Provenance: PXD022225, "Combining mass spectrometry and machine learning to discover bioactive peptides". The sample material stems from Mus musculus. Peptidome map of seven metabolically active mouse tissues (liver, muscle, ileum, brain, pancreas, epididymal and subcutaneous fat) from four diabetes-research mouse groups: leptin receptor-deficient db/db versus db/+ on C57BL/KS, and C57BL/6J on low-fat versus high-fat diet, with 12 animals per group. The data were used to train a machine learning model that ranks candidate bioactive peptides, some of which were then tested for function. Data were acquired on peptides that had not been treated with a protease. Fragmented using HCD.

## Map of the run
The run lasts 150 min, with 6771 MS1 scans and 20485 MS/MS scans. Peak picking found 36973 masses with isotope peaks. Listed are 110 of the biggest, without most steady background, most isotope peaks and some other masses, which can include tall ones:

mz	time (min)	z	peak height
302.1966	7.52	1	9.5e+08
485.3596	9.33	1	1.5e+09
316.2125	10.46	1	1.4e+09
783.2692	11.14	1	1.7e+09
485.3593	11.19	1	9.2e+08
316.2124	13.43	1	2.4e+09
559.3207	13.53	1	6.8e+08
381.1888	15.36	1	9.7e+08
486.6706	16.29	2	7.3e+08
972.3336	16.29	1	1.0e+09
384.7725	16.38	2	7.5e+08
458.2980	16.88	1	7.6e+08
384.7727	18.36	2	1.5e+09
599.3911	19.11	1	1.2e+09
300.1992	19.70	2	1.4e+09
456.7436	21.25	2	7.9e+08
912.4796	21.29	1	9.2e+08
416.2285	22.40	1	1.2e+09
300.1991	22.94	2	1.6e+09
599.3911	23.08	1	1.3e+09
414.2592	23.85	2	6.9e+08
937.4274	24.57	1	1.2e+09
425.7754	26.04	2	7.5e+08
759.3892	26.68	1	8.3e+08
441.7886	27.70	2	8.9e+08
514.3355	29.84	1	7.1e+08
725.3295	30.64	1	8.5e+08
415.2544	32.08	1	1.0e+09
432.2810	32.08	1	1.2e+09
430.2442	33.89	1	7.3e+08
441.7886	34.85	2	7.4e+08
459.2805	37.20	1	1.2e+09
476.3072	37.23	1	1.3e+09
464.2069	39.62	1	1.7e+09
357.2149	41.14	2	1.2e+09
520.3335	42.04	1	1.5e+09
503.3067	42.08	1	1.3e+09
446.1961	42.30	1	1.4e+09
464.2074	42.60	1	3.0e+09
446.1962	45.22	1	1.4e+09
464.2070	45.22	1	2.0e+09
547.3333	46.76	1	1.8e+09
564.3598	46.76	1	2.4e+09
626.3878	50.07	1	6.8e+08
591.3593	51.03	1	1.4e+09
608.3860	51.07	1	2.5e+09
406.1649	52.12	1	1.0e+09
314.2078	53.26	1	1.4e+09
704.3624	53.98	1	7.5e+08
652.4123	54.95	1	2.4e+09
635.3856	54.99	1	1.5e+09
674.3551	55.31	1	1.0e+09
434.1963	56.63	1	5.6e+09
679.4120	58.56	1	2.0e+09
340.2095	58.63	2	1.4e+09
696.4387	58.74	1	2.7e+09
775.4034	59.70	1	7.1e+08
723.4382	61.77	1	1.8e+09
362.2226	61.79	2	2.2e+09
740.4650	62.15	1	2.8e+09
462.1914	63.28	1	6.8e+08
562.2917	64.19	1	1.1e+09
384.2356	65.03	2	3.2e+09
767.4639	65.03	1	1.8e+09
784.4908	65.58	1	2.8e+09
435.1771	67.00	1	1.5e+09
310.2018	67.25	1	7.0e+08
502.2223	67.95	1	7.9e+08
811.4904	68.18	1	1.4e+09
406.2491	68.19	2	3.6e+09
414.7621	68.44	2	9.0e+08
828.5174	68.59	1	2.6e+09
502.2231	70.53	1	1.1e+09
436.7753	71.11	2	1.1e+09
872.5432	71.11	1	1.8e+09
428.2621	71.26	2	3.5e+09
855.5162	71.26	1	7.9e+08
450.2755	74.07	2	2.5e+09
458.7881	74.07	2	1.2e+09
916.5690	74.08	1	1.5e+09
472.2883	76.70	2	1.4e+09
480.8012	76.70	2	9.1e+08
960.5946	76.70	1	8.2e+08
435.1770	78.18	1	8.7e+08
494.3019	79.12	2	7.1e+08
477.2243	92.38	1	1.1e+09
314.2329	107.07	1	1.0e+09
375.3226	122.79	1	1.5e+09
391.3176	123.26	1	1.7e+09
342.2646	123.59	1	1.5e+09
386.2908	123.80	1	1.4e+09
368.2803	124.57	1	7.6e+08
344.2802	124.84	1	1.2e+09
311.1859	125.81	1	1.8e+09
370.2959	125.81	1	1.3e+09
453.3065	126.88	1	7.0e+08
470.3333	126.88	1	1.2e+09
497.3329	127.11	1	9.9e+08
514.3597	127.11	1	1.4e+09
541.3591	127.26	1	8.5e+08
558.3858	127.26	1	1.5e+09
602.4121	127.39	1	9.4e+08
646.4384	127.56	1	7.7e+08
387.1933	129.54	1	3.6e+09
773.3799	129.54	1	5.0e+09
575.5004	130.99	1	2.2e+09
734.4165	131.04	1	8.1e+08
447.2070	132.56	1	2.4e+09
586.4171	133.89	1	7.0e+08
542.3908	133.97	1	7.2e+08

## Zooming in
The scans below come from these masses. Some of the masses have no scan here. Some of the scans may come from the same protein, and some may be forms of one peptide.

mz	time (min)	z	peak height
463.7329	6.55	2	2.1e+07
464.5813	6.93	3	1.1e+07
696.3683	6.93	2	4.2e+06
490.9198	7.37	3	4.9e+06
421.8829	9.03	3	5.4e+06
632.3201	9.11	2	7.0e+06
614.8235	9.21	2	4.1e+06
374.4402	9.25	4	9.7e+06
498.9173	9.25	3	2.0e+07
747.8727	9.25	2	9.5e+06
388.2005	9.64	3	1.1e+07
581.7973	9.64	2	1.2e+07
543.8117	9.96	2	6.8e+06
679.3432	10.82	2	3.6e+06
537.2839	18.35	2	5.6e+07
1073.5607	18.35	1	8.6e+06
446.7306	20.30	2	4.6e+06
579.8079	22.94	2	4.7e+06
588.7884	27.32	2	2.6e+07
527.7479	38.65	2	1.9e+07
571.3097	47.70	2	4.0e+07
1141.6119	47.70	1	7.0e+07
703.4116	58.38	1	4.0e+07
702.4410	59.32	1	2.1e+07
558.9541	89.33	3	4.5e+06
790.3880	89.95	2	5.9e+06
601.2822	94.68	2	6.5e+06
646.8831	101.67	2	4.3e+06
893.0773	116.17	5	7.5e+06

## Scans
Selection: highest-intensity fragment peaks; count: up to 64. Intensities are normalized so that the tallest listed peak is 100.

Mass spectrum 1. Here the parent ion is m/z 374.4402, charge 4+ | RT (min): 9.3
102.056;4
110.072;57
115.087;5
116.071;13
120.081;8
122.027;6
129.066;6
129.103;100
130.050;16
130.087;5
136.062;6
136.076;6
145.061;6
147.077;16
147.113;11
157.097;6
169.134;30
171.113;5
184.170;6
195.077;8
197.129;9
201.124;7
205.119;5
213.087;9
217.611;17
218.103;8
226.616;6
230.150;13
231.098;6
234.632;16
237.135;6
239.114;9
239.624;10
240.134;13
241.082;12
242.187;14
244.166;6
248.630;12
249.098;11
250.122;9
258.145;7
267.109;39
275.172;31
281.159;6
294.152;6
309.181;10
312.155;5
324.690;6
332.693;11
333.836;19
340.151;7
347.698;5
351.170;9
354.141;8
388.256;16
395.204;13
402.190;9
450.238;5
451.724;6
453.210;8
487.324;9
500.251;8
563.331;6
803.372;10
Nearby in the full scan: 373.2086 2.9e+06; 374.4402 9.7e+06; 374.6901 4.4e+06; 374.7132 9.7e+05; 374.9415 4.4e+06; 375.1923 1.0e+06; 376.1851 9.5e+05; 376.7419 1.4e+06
Sequences that fit:
1. HEKTPVSEHVTKC, 0.99
Interpreted peaks:
102.056: imm(E)
110.072: imm(H)
122.027: y1
239.114: a2
239.624: b4-H2O++
248.630: b4++
249.098: b2-H2O
250.122: y2
267.109: b2
294.152: y5++
333.836: y9+++
351.170: y3
354.141: int(SEH)
395.204: b3
402.190: y7++
450.238: y4
451.724: y8++
453.210: int(VSEH)
500.251: y9++
803.372: y7

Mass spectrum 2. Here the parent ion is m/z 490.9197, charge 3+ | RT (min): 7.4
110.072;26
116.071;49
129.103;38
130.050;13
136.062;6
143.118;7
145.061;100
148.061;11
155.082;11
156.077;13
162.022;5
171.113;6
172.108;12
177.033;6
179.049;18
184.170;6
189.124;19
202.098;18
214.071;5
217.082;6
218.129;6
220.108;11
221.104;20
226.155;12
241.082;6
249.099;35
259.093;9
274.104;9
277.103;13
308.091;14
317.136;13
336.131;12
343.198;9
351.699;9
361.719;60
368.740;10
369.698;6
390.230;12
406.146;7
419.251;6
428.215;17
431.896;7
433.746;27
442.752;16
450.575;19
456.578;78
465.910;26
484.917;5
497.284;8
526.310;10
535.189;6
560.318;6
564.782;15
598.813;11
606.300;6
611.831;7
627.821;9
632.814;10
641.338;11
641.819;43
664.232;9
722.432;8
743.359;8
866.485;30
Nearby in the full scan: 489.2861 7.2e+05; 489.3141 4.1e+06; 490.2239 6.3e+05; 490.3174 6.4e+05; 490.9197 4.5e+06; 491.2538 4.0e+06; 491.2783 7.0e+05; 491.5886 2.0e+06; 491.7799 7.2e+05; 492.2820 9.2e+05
Sequences that fit:
1. (-17.03)-QHSKAAHKQEPGLG, 0.90
Interpreted peaks:
110.072: imm(H)
171.113: y2-H2O
189.124: y2
221.104: a2
249.099: b2
336.131: b3
343.198: y4
484.917: precursor-H2O+++
564.782: b10++
606.300: b6
611.831: y12++
632.814: b12-H2O++
641.819: b12++
743.359: b7

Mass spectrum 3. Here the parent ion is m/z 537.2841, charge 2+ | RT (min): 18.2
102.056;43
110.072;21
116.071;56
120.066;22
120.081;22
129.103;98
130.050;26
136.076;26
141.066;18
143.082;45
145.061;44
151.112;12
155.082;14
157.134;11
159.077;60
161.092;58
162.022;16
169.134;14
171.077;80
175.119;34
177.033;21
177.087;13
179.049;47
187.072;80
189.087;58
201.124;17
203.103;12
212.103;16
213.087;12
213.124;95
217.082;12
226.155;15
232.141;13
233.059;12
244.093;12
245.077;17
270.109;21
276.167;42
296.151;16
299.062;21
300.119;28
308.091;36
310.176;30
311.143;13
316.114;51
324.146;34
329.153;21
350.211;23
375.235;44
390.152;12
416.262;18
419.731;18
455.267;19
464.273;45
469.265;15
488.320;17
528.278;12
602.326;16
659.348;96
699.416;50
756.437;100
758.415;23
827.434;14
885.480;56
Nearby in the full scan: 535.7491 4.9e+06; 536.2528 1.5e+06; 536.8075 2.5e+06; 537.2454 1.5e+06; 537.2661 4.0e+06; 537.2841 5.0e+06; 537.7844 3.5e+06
Sequences that fit: unassigned
Part of the spectrum fits: STEGPNLVTR/2 at m/z 537.28, with y1 175.119, b2 189.087, y2 276.167, y3 375.235, y4 488.320, y6 699.416, y7 756.437, y8 885.480

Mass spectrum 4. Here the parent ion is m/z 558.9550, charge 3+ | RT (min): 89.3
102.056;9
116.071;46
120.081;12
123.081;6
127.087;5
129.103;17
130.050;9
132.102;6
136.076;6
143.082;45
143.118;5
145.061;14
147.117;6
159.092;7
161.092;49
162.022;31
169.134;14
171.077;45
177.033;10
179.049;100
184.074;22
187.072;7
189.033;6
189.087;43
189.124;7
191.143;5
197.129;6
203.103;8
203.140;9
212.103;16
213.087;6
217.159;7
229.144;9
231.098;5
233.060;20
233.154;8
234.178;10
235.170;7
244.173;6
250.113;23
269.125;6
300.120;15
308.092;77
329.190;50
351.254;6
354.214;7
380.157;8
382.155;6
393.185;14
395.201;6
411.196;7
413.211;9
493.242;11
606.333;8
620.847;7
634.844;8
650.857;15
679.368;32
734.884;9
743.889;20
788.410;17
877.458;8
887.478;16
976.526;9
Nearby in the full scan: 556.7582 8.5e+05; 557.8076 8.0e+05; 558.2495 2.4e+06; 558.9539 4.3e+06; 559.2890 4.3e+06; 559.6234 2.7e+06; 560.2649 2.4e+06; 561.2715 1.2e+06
Sequences that fit:
1. STEGPNLVTRCKDALA, 0.90
Interpreted peaks:
102.056: imm(E)
161.092: a2
171.077: b2-H2O
189.087: b2
203.140: y2
269.125: int(GPN)
300.120: b3-H2O
650.857: y12++
679.368: y13++
734.884: y14-H2O++
743.889: y14++
877.458: y8
976.526: y9

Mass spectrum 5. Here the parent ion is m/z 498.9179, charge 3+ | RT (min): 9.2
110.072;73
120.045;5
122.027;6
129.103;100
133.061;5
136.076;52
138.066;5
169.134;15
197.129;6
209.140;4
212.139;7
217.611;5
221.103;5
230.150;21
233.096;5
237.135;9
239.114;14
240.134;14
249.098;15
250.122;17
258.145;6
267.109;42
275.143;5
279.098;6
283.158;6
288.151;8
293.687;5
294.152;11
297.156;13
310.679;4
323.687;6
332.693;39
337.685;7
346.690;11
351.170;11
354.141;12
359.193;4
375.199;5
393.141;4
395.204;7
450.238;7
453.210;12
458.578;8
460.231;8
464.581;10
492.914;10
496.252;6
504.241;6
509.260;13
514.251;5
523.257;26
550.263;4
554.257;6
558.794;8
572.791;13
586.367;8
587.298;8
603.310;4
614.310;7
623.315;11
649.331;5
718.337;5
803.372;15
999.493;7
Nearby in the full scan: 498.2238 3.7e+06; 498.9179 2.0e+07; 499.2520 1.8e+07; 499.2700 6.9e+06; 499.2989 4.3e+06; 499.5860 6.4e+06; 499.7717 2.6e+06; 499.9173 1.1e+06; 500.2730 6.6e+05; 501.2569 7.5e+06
Same neutral mass as scan 1, in a different charge state and at about the same time. Shared peaks include scan 1's b2, b3, y1, y2, y3, y4, y5++ and y7.
Sequences that fit:
1. HEKTPVSEHVTKC, 0.99
Interpreted peaks:
110.072: imm(H)
122.027: y1
169.134: int(PV-CO)
197.129: int(PV)
209.140: int(HV-CO)
212.139: int(KT-H2O)
230.150: int(KT)
233.096: y2-NH3
237.135: int(HV)
239.114: a2
240.134: int(EK-H2O)
249.098: b2-H2O
250.122: y2
258.145: int(EK)
267.109: b2
288.151: b5-H2O++
294.152: y5++
297.156: b5++
337.685: b6-H2O++
346.690: b6++
351.170: y3
354.141: int(SEH)
359.193: int(EKT)
395.204: b3
450.238: y4
453.210: int(VSEH)
492.914: precursor-H2O+++
496.252: b4
514.251: b9-H2O++
523.257: b9++
550.263: int(PVSEH)
572.791: b10++
587.298: y5
614.310: b11-H2O++
623.315: b11++
649.331: int(PVSEHV)
803.372: y7
999.493: y9

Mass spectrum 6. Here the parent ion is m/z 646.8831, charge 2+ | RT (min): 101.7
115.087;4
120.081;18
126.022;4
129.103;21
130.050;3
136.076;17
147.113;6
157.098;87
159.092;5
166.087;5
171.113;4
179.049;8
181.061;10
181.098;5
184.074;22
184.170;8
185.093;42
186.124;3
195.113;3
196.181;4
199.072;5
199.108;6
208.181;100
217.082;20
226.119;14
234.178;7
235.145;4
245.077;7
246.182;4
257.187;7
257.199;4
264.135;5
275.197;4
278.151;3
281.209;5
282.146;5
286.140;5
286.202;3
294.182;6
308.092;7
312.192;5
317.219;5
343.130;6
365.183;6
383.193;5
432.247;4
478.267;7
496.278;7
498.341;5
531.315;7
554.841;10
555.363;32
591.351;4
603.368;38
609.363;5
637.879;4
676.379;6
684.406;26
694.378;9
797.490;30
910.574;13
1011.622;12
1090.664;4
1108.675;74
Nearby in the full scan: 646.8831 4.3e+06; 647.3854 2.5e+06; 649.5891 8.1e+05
Sequences that fit:
1. SPPTLLEGPLRL, 0.99
Interpreted peaks:
157.098: a2
171.113: int(PT-CO)
181.098: int(PT-H2O)
185.093: b2
195.113: int(PP)
199.108: int(PT)
264.135: b3-H2O
282.146: b3
294.182: int(PTL-H2O)
312.192: int(PTL)
365.183: b4-H2O
383.193: b4
478.267: b5-H2O
496.278: b5
498.341: y4
554.841: y10++
555.363: y5
591.351: b6-H2O
603.368: y11++
609.363: b6
637.879: precursor-H2O++
684.406: y6
797.490: y7
910.574: y8
1011.622: y9
1090.664: y10-H2O
1108.675: y10

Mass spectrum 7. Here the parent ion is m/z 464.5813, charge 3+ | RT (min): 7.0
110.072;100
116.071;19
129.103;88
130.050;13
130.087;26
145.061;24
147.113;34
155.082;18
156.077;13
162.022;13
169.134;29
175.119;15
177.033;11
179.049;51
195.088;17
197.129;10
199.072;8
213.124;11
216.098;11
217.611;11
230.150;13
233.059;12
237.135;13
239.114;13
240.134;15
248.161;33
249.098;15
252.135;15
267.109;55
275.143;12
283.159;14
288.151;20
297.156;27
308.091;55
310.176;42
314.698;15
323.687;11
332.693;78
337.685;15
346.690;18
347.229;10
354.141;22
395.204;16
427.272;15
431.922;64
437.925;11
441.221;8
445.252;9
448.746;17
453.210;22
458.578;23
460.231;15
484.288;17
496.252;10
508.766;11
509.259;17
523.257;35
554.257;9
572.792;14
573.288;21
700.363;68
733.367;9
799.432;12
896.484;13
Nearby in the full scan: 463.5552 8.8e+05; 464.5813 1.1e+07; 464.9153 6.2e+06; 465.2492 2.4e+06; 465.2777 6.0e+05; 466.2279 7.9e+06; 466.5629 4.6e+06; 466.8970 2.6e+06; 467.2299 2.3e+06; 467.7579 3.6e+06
Relative to scan 1, the neutral mass is about 103.01 Da lighter. Recurring here: that scan's b2 and b3. Moved by the same mass, divided by the ion's charge: that scan's y2 to 147.113 (y1 here), y3 to 248.161 (y2 here), y4 to 347.229 (y3 here), y7 to 700.363 (y6 here), y9++ to 448.746 (y8++ here).
Sequences that fit:
1. HEKTPVSEHVTK, 0.99
Interpreted peaks:
110.072: imm(H)
116.071: y2-NH3++
129.103: y1-H2O
130.087: y1-NH3
147.113: y1
169.134: int(PV-CO)
197.129: int(PV)
230.150: y2-H2O
237.135: int(HV)
239.114: a2
248.161: y2
249.098: b2-H2O
267.109: b2
288.151: b5-H2O++
297.156: b5++
337.685: b6-H2O++
346.690: b6++
347.229: y3
354.141: int(SEH)
395.204: b3
448.746: y8++
453.210: int(VSEH)
458.578: precursor-H2O+++
484.288: y4
496.252: b4
523.257: b9++
572.792: b10++
700.363: y6
799.432: y7
896.484: y8

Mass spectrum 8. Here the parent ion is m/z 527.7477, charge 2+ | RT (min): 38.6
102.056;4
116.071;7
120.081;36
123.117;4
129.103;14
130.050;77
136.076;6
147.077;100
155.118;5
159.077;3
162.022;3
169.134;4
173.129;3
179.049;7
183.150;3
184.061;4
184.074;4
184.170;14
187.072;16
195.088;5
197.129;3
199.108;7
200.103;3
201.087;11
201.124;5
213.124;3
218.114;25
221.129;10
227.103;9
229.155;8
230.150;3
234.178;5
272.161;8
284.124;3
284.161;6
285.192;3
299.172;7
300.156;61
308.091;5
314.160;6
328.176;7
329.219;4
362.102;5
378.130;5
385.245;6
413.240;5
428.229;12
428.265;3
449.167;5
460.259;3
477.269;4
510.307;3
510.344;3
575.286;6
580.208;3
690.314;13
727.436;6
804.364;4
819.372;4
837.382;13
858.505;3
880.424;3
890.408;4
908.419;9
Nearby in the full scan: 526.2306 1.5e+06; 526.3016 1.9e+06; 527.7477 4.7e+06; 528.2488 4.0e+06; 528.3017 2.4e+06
Sequences that fit:
1. KTVMDDFAQ, 0.99
Interpreted peaks:
120.081: imm(F)
130.050: y1-NH3
147.077: y1
173.129: int(TV-CO)
200.103: y2-H2O
201.087: y2-NH3
201.124: int(TV)
213.124: b2-NH3
218.114: y2
230.150: b2
329.219: b3
362.102: int(MDD)
378.130: int(DDF)
449.167: int(DDFA)
460.259: b4
575.286: b5
690.314: b6
819.372: b7-H2O
837.382: b7
880.424: a8
890.408: b8-H2O
908.419: b8

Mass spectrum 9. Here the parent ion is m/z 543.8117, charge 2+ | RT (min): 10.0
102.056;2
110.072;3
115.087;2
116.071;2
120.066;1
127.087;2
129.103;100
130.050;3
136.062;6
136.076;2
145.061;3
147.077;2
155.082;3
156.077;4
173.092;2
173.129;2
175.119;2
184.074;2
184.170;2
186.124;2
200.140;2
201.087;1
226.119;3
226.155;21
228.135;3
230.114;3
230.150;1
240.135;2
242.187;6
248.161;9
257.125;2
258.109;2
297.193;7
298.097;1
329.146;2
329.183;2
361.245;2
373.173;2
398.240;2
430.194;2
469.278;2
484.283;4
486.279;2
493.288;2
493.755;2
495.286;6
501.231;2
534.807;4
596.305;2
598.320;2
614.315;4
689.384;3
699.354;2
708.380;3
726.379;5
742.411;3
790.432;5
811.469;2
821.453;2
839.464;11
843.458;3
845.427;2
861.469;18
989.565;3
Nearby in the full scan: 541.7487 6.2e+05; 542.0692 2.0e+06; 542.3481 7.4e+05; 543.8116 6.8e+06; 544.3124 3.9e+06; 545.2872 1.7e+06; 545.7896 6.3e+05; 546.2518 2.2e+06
Sequences that fit:
1. PKATAEQLKT, 0.99
Interpreted peaks:
102.056: y1-H2O
120.066: y1
226.155: b2
230.150: y2-H2O
248.161: y2
297.193: b3
329.146: int(AEQ)
361.245: y3
373.173: int(ATAE)
398.240: b4
430.194: int(TAEQ)
469.278: b5
484.283: b9++
486.279: y9-H2O++
495.286: y9++
534.807: precursor-H2O++
598.320: b6
689.384: y6
726.379: b7
790.432: y7
811.469: a8
821.453: b8-H2O
839.464: b8
843.458: y8-H2O
861.469: y8
989.565: y9

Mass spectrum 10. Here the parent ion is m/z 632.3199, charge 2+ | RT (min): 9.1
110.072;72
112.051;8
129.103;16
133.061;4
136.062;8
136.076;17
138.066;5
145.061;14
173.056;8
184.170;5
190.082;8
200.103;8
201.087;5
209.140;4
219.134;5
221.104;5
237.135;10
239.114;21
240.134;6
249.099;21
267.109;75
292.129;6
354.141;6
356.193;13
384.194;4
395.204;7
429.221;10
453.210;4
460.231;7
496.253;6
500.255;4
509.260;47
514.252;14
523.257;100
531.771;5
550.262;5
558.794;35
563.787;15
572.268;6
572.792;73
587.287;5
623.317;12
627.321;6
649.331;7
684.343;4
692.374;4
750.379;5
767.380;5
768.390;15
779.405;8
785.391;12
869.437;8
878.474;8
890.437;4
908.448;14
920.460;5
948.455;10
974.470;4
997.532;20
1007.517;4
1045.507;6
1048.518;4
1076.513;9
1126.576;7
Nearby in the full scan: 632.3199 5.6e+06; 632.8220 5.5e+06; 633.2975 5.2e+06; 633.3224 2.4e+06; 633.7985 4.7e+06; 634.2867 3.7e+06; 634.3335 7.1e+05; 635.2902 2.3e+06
Relative to scan 7, this peptide measures about 128.10 Da lighter. Shared peaks include that scan's b2, b3, b4, b9++ and b10++. Moved by the same mass: scan 7's y3 to 219.134 (y2 here), y4 to 356.193 (y3 here), y6 to 572.268 (y5 here), y8 to 768.390 (y7 here).
Sequences that fit:
1. HEKTPVSEHVT, 0.99
Interpreted peaks:
110.072: imm(H)
209.140: int(HV-CO)
219.134: y2
237.135: int(HV)
239.114: a2
249.099: b2-H2O
267.109: b2
354.141: int(SEH)
356.193: y3
395.204: b3
453.210: int(VSEH)
496.253: b4
514.252: b9-H2O++
523.257: b9++
550.262: int(PVSEH)
563.787: y10++
572.268: y5
572.792: b10++
623.317: precursor-H2O++
649.331: int(PVSEHV)
692.374: b6
750.379: y7-H2O
768.390: y7
779.405: b7
869.437: y8
890.437: b8-H2O
908.448: b8
997.532: y9
1045.507: b9
1126.576: y10

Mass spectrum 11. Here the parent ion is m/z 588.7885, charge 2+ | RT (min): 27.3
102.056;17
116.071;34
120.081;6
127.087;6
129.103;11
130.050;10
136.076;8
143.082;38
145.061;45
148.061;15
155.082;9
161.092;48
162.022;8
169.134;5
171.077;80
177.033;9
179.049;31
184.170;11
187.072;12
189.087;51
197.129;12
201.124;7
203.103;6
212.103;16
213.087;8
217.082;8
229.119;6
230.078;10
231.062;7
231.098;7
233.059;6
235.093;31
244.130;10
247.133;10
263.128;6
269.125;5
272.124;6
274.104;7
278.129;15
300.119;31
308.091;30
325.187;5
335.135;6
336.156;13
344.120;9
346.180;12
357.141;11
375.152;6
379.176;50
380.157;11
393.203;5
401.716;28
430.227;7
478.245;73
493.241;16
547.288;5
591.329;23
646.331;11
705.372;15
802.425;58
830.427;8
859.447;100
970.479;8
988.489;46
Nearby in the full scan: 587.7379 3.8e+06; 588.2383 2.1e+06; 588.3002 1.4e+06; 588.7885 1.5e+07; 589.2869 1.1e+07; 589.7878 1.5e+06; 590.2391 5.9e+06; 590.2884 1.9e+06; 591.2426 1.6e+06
Compared with scan 4, the neutral mass is about 498.28 Da lighter. The peaks in common include that scan's b2. Moved by the same mass, divided by the ion's charge: that scan's y8 to 379.176 (y3 here), y9 to 478.245 (y4 here), y12++ to 401.716 (y7++ here), y13++ to 430.227 (y8++ here).
Sequences that fit:
1. STEGPNLVTRC, 0.99
Interpreted peaks:
102.056: imm(E)
127.087: int(GP-CO)
155.082: int(GP)
161.092: a2
171.077: b2-H2O
187.072: int(EG)
189.087: b2
201.124: int(VT)
203.103: int(TE-CO)
212.103: int(PN)
213.087: int(TE-H2O)
231.098: int(TE)
269.125: int(GPN)
278.129: y2
300.119: b3-H2O
325.187: int(PNL)
357.141: b4-H2O
375.152: b4
379.176: y3
393.203: y7-NH3++
401.716: y7++
430.227: y8++
478.245: y4
591.329: y5
705.372: y6
802.425: y7
859.447: y8
970.479: y9-H2O
988.489: y9

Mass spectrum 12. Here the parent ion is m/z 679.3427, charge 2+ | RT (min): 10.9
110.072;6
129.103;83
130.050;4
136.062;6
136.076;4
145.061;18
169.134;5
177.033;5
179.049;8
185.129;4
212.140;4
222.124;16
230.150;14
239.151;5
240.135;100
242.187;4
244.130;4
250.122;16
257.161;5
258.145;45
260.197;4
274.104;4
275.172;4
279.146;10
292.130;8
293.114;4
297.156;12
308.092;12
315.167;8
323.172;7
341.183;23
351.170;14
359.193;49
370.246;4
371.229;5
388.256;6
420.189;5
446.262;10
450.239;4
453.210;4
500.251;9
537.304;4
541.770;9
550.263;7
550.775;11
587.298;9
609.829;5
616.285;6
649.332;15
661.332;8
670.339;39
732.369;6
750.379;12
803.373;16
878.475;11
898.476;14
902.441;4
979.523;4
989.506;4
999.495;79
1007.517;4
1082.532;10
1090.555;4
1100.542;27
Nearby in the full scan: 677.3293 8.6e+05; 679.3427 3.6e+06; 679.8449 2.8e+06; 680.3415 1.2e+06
Relative to scan 1, this peptide measures about 137.06 Da lighter. Recurring here: that scan's y2, y3, y4, y7 and y9++. Moved by the same mass: that scan's b3 to 258.145 (b2 here).
Sequences that fit:
1. EKTPVSEHVTKC, 0.99
Interpreted peaks:
110.072: imm(H)
230.150: a2
240.135: b2-H2O
250.122: y2
258.145: b2
341.183: b3-H2O
351.170: y3
359.193: b3
450.239: y4
453.210: int(VSEH)
500.251: y9++
537.304: b5-H2O
541.770: y10-H2O++
550.263: int(PVSEH)
550.775: y10++
587.298: y5
609.829: b11-H2O++
649.332: int(PVSEHV)
670.339: precursor-H2O++
803.373: y7
902.441: y8
979.523: a9
989.506: b9-H2O
999.495: y9
1007.517: b9
1082.532: y10-H2O
1090.555: b10-H2O
1100.542: y10

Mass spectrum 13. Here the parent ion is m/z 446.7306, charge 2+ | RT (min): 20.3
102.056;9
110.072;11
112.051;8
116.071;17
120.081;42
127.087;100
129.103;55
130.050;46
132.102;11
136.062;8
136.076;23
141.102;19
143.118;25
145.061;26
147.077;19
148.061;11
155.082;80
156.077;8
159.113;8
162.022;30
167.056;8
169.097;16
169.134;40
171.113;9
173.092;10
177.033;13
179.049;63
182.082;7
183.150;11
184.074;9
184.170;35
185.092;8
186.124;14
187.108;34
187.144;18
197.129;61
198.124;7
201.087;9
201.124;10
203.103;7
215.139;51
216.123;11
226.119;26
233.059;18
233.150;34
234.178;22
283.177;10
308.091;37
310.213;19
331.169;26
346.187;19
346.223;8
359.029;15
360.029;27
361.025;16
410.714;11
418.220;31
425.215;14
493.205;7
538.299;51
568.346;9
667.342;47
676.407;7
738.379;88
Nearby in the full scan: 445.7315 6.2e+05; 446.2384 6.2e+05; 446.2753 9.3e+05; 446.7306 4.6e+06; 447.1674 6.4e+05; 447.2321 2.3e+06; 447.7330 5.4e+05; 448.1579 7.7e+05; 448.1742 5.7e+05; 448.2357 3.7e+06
Sequences that fit:
1. GPAELRSY, 0.99
Interpreted peaks:
102.056: imm(E)
127.087: a2
136.076: imm(Y)
155.082: b2
182.082: y1
198.124: a3
226.119: b3
418.220: y7++
425.215: y3
538.299: y4
667.342: y5
738.379: y6

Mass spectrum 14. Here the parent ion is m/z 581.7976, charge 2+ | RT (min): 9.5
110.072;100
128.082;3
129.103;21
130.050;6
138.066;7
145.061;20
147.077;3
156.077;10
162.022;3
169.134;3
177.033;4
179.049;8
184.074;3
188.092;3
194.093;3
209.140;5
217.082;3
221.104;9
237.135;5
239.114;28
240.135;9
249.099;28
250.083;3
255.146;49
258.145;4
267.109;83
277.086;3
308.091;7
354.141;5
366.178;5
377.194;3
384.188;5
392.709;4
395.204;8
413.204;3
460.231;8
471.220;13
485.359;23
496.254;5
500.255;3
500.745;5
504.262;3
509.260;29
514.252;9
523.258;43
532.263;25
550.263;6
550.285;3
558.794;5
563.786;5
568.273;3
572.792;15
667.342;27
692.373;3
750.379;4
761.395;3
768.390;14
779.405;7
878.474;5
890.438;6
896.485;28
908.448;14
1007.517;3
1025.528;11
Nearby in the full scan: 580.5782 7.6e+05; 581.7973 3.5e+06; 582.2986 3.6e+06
Against scan 10, the neutral mass is about 101.04 Da lighter. Shared peaks include that scan's b2, b3, b4, b6, b7, b8 and b9++. Moved by the same mass: that scan's y3 to 255.146 (y2 here), y5 to 471.220 (y4 here), y7 to 667.342 (y6 here), y8 to 768.390 (y7 here), y9 to 896.485 (y8 here).
Sequences that fit:
1. HEKTPVSEHV, 0.99
Interpreted peaks:
110.072: imm(H)
217.082: int(SE)
237.135: y2-H2O
239.114: a2
240.135: int(EK-H2O)
249.099: b2-H2O
255.146: y2
258.145: int(EK)
267.109: b2
354.141: int(SEH)
366.178: y3-H2O
377.194: b3-H2O
384.188: y3
395.204: b3
413.204: int(PVSE)
471.220: y4
496.254: b4
504.262: y9-H2O++
514.252: b9-H2O++
523.258: b9++
550.263: int(PVSEH)
572.792: precursor-H2O++
667.342: y6
692.373: b6
750.379: y7-H2O
761.395: b7-H2O
768.390: y7
779.405: b7
878.474: y8-H2O
890.438: b8-H2O
896.485: y8
908.448: b8
1007.517: y9-H2O
1025.528: y9

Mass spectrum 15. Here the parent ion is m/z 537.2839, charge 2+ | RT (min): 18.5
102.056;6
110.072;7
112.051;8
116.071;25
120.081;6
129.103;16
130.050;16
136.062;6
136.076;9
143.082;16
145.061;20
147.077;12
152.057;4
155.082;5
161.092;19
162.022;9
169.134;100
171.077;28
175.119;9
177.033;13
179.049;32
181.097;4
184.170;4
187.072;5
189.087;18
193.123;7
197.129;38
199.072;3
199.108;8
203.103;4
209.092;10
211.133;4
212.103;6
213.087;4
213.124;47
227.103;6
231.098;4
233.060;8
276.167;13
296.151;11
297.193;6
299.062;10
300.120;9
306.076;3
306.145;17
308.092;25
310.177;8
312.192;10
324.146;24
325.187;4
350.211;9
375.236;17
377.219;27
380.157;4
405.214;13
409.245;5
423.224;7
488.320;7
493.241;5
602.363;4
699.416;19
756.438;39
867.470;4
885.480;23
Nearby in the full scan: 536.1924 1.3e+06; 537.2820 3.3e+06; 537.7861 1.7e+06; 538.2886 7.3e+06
Compared with scan 11, this peptide measures about 103.01 Da lighter. The peaks in common include scan 11's b2. Shifted by that mass: scan 11's y2 to 175.119 (y1 here), y3 to 276.167 (y2 here), y4 to 375.236 (y3 here), y5 to 488.320 (y4 here), y6 to 602.363 (y5 here).
Sequences that fit:
1. STEGPNLVTR, 0.99
Interpreted peaks:
102.056: imm(E)
161.092: a2
171.077: b2-H2O
175.119: y1
189.087: b2
276.167: y2
300.120: b3-H2O
325.187: int(PNL)
350.211: y6++
375.236: y3
488.320: y4
602.363: y5
699.416: y6
756.438: y7
867.470: y8-H2O
885.480: y8

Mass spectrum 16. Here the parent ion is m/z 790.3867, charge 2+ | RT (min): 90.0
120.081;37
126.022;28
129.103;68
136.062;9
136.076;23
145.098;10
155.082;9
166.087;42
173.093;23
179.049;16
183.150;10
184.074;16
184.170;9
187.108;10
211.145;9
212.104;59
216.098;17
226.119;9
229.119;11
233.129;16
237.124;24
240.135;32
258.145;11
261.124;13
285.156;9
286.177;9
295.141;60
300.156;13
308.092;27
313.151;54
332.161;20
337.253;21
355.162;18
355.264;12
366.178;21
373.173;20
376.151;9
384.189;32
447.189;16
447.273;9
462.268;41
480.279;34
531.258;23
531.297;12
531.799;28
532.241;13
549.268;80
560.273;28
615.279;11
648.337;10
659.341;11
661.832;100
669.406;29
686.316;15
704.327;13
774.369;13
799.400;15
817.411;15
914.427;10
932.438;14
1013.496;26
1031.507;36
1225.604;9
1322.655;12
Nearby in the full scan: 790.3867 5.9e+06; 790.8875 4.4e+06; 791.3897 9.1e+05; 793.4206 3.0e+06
Sequences that fit:
1. EKDPYALDVPNTAF, 0.99
Interpreted peaks:
120.081: imm(F)
136.076: imm(Y)
166.087: y1
237.124: y2
240.135: b2-H2O
258.145: b2
295.141: int(PNT-H2O)
300.156: int(ALD)
313.151: int(PNT)
332.161: int(PYA)
355.162: b3-H2O
373.173: b3
376.151: int(DPY)
384.189: int(PNTA)
447.189: int(DPYA)
531.258: y5-H2O
532.241: y5-NH3
549.268: y5
560.273: int(PYALD)
615.279: b5-H2O
648.337: y6
659.341: int(PYALDV)
686.316: b6-H2O
704.327: b6
799.400: b7-H2O
817.411: b7
914.427: b8-H2O
932.438: b8
1013.496: b9-H2O
1031.507: b9

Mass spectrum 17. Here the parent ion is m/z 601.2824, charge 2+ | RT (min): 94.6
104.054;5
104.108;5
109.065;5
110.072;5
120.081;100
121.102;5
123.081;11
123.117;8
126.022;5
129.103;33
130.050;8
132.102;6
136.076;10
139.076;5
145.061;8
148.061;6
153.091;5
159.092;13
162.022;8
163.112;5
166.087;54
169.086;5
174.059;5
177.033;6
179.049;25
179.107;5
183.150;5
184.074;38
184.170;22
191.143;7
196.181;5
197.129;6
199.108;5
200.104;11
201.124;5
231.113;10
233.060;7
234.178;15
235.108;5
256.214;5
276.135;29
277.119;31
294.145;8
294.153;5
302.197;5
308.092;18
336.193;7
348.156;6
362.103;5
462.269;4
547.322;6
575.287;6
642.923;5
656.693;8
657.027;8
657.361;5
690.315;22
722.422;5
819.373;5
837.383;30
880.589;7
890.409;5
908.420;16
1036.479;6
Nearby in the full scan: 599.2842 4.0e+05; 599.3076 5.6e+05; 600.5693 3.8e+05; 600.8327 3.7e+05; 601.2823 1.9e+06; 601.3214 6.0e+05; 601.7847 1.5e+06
Compared with scan 8, the neutral mass is about 147.07 Da heavier. Recurring here: that scan's b5, b6, b7 and b8. Shifted by that mass: that scan's y1 to 294.145 (y2 here).
Sequences that fit:
1. KTVMDDFAQF, 0.99
Interpreted peaks:
104.054: imm(M)
120.081: imm(F)
166.087: y1
276.135: y2-H2O
277.119: y2-NH3
294.145: y2
348.156: y3-NH3
362.103: int(MDD)
575.287: b5
690.315: b6
819.373: b7-H2O
837.383: b7
890.409: b8-H2O
908.420: b8
1036.479: b9

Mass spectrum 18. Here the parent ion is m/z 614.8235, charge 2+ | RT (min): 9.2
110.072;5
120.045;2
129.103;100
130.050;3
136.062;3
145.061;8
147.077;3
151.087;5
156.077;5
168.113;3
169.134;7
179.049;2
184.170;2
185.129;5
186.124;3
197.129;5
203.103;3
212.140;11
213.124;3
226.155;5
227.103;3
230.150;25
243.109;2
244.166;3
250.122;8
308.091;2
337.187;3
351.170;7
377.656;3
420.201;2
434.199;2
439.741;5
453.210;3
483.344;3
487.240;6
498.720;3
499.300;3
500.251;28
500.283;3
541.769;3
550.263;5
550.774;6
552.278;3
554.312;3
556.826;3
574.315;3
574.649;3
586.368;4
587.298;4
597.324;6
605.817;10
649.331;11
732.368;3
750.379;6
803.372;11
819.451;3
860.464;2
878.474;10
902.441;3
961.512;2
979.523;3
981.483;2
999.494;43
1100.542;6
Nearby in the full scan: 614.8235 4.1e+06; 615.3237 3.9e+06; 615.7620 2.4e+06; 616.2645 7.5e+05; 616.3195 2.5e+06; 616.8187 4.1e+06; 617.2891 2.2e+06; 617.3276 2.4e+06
Relative to scan 12, the neutral mass is about 129.04 Da lighter. The peaks in common include scan 12's y3, y5, y7, y8, y9, y9++, y10 and y10++. Shifted by that mass: scan 12's b3 to 230.150 (b2 here), b9 to 878.474 (b8 here).
Sequences that fit:
1. KTPVSEHVTKC, 0.99
Interpreted peaks:
110.072: imm(H)
169.134: int(PV-CO)
197.129: int(PV)
212.140: b2-H2O
213.124: b2-NH3
230.150: b2
250.122: y2
351.170: y3
439.741: b8++
453.210: int(VSEH)
500.251: y9++
541.769: y10-H2O++
550.263: int(PVSEH)
550.774: y10++
554.312: b10++
587.298: y5
605.817: precursor-H2O++
649.331: int(PVSEHV)
803.372: y7
860.464: b8-H2O
878.474: b8
902.441: y8
961.512: b9-H2O
979.523: b9
981.483: y9-H2O
999.494: y9
1100.542: y10

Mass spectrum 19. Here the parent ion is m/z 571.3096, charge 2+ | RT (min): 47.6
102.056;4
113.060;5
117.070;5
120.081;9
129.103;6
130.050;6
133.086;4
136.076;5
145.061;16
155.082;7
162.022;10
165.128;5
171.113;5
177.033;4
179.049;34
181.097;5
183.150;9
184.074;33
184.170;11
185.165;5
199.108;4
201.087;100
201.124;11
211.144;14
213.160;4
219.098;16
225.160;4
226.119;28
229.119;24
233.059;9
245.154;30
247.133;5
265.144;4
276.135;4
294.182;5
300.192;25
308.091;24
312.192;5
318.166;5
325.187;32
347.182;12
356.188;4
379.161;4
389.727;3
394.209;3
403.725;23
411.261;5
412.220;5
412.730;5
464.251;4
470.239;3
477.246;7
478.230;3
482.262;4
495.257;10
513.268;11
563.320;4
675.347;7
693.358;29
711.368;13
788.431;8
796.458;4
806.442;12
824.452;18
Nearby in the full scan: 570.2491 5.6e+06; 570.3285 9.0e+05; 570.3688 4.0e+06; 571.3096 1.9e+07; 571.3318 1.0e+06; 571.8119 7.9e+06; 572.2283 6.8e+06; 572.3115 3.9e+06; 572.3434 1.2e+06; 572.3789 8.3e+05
Sequences that fit:
1. PQVSTPTLVEA, 0.99
Interpreted peaks:
102.056: imm(E)
201.087: y2-H2O
219.098: y2
226.119: b2
294.182: int(PTL-H2O)
312.192: int(PTL)
318.166: y3
325.187: b3
394.209: b4-H2O
411.261: int(PTLV)
412.220: b4
495.257: b5-H2O
513.268: b5
693.358: b7-H2O
711.368: b7
796.458: a8
806.442: b8-H2O
824.452: b8

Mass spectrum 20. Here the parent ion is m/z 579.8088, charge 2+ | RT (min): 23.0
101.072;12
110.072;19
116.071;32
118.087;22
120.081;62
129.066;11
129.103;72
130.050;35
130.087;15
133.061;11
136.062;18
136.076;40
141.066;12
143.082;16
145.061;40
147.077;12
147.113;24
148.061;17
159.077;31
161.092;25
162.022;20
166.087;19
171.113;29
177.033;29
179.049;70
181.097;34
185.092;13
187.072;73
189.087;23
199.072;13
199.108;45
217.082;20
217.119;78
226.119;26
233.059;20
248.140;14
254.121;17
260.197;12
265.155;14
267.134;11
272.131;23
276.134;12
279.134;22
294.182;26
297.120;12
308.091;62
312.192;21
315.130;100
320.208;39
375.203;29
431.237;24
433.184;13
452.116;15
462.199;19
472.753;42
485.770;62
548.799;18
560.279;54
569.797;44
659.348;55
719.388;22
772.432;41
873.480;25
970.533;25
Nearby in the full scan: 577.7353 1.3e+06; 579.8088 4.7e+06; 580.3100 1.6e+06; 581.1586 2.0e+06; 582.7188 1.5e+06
Sequences that fit:
1. STPTLVEAARN, 0.99
Interpreted peaks:
133.061: y1
161.092: a2
189.087: b2
431.237: y4
485.770: y9++
560.279: y5
659.348: y6
772.432: y7
873.480: y8
970.533: y9

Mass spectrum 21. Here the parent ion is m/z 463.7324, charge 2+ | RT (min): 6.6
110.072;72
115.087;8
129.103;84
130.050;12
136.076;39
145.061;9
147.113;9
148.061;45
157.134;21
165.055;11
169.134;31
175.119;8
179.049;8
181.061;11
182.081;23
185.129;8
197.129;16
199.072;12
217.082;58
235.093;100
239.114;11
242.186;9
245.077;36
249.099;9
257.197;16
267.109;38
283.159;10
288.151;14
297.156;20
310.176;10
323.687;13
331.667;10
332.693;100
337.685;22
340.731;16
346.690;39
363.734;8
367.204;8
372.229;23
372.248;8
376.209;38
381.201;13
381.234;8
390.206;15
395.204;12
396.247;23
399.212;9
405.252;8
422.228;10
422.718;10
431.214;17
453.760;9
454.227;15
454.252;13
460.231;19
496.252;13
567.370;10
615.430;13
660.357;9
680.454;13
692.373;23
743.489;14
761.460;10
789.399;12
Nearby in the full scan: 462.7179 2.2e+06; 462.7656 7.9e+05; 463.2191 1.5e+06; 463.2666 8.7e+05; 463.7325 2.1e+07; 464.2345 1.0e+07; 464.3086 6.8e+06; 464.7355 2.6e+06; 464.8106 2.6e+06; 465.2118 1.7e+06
Relative to scan 14, the neutral mass is about 236.13 Da lighter. Shared peaks include scan 14's b2, b3, b4 and b6. Moved by the same mass: scan 14's y3 to 148.061 (y1 here), y4 to 235.093 (y2 here), y6 to 431.214 (y4 here), y8 to 660.357 (y6 here), y9 to 789.399 (y7 here).
Sequences that fit:
1. HEKTPVSE, 0.99
Interpreted peaks:
110.072: imm(H)
130.050: y1-H2O
148.061: y1
169.134: int(PV-CO)
197.129: int(PV)
217.082: y2-H2O
235.093: y2
239.114: a2
249.099: b2-H2O
267.109: b2
288.151: b5-H2O++
297.156: b5++
337.685: b6-H2O++
346.690: b6++
381.201: b7-H2O++
390.206: b7++
395.204: b3
431.214: y4
496.252: b4
660.357: y6
692.373: b6
789.399: y7

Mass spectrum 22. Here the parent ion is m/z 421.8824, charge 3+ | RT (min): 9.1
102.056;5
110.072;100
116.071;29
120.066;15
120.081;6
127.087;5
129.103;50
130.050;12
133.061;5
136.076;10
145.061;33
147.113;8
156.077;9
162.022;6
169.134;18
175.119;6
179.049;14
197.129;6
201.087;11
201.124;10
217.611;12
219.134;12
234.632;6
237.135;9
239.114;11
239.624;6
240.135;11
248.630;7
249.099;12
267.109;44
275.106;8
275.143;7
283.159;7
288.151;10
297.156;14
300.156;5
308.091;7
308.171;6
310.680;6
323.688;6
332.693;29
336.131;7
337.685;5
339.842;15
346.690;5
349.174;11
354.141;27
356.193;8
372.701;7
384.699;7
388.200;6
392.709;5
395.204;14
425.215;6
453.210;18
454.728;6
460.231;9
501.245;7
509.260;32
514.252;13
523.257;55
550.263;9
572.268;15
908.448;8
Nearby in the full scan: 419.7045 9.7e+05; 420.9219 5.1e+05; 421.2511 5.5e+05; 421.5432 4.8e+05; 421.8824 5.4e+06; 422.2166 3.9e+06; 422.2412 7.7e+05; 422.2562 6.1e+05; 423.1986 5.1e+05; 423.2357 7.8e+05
Same neutral mass as scan 10, at another charge and at about the same time. Shared peaks include that scan's b2, b3, b8, b9++, y2, y3 and y5.
Sequences that fit:
1. HEKTPVSEHVT, 0.99
Interpreted peaks:
102.056: y1-H2O
110.072: imm(H)
120.066: y1
169.134: int(PV-CO)
197.129: int(PV)
201.124: y2-H2O
219.134: y2
237.135: int(HV)
239.114: a2
239.624: b4-H2O++
248.630: b4++
249.099: b2-H2O
267.109: b2
288.151: b5-H2O++
297.156: b5++
336.131: int(SEH-H2O)
337.685: b6-H2O++
346.690: b6++
354.141: int(SEH)
356.193: y3
384.699: y7++
395.204: b3
453.210: int(VSEH)
454.728: b8++
514.252: b9-H2O++
523.257: b9++
550.263: int(PVSEH)
572.268: y5
908.448: b8

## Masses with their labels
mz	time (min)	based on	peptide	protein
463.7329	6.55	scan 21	HEKTPVSE	Alb
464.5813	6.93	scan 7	HEKTPVSEHVTK	Alb
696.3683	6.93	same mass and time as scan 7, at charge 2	HEKTPVSEHVTK	Alb
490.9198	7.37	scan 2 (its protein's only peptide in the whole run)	(-17.03)-QHSKAAHKQEPGLG	Acadm (rests on one peptide)
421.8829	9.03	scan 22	HEKTPVSEHVT	Alb
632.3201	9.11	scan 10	HEKTPVSEHVT	Alb
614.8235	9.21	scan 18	KTPVSEHVTKC	Alb
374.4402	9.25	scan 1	HEKTPVSEHVTKC	Alb
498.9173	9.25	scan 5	HEKTPVSEHVTKC	Alb
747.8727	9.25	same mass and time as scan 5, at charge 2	HEKTPVSEHVTKC	Alb
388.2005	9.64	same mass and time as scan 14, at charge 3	HEKTPVSEHV	Alb
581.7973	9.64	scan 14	HEKTPVSEHV	Alb
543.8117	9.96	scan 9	PKATAEQLKT	Alb
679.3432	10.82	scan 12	EKTPVSEHVTKC	Alb
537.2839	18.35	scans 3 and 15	STEGPNLVTR	Alb
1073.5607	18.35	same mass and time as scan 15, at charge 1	STEGPNLVTR	Alb
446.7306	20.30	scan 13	GPAELRSY	Mia2
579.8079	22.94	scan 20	STPTLVEAARN	Alb
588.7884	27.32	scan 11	STEGPNLVTRC	Alb
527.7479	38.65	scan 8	KTVMDDFAQ	Alb
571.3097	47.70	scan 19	PQVSTPTLVEA	Alb
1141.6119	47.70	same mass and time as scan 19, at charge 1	PQVSTPTLVEA	Alb
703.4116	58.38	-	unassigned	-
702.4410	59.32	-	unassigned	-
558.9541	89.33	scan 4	STEGPNLVTRCKDALA	Alb
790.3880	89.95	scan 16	EKDPYALDVPNTAF	Mia2
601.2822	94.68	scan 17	KTVMDDFAQF	Alb
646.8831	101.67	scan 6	SPPTLLEGPLRL	Mia2
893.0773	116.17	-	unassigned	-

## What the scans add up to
- Scans 1, 4, 5, 7, 8, 9, 10, 11, 12, 14, 15, 17, 18, 19, 20, 21 and 22: 15 peptides of Albumin (Alb, P07724). These scans cover residues 440-453, 488-500, 561-578 and 593-608 of its 608 residues.
- Scans 6, 13 and 16: 3 peptides of Melanoma inhibitory activity protein 2 (Mia2, Q91ZV0). These scans cover residues 1094-1107, 1131-1142 and 1229-1236 of its 1396 residues.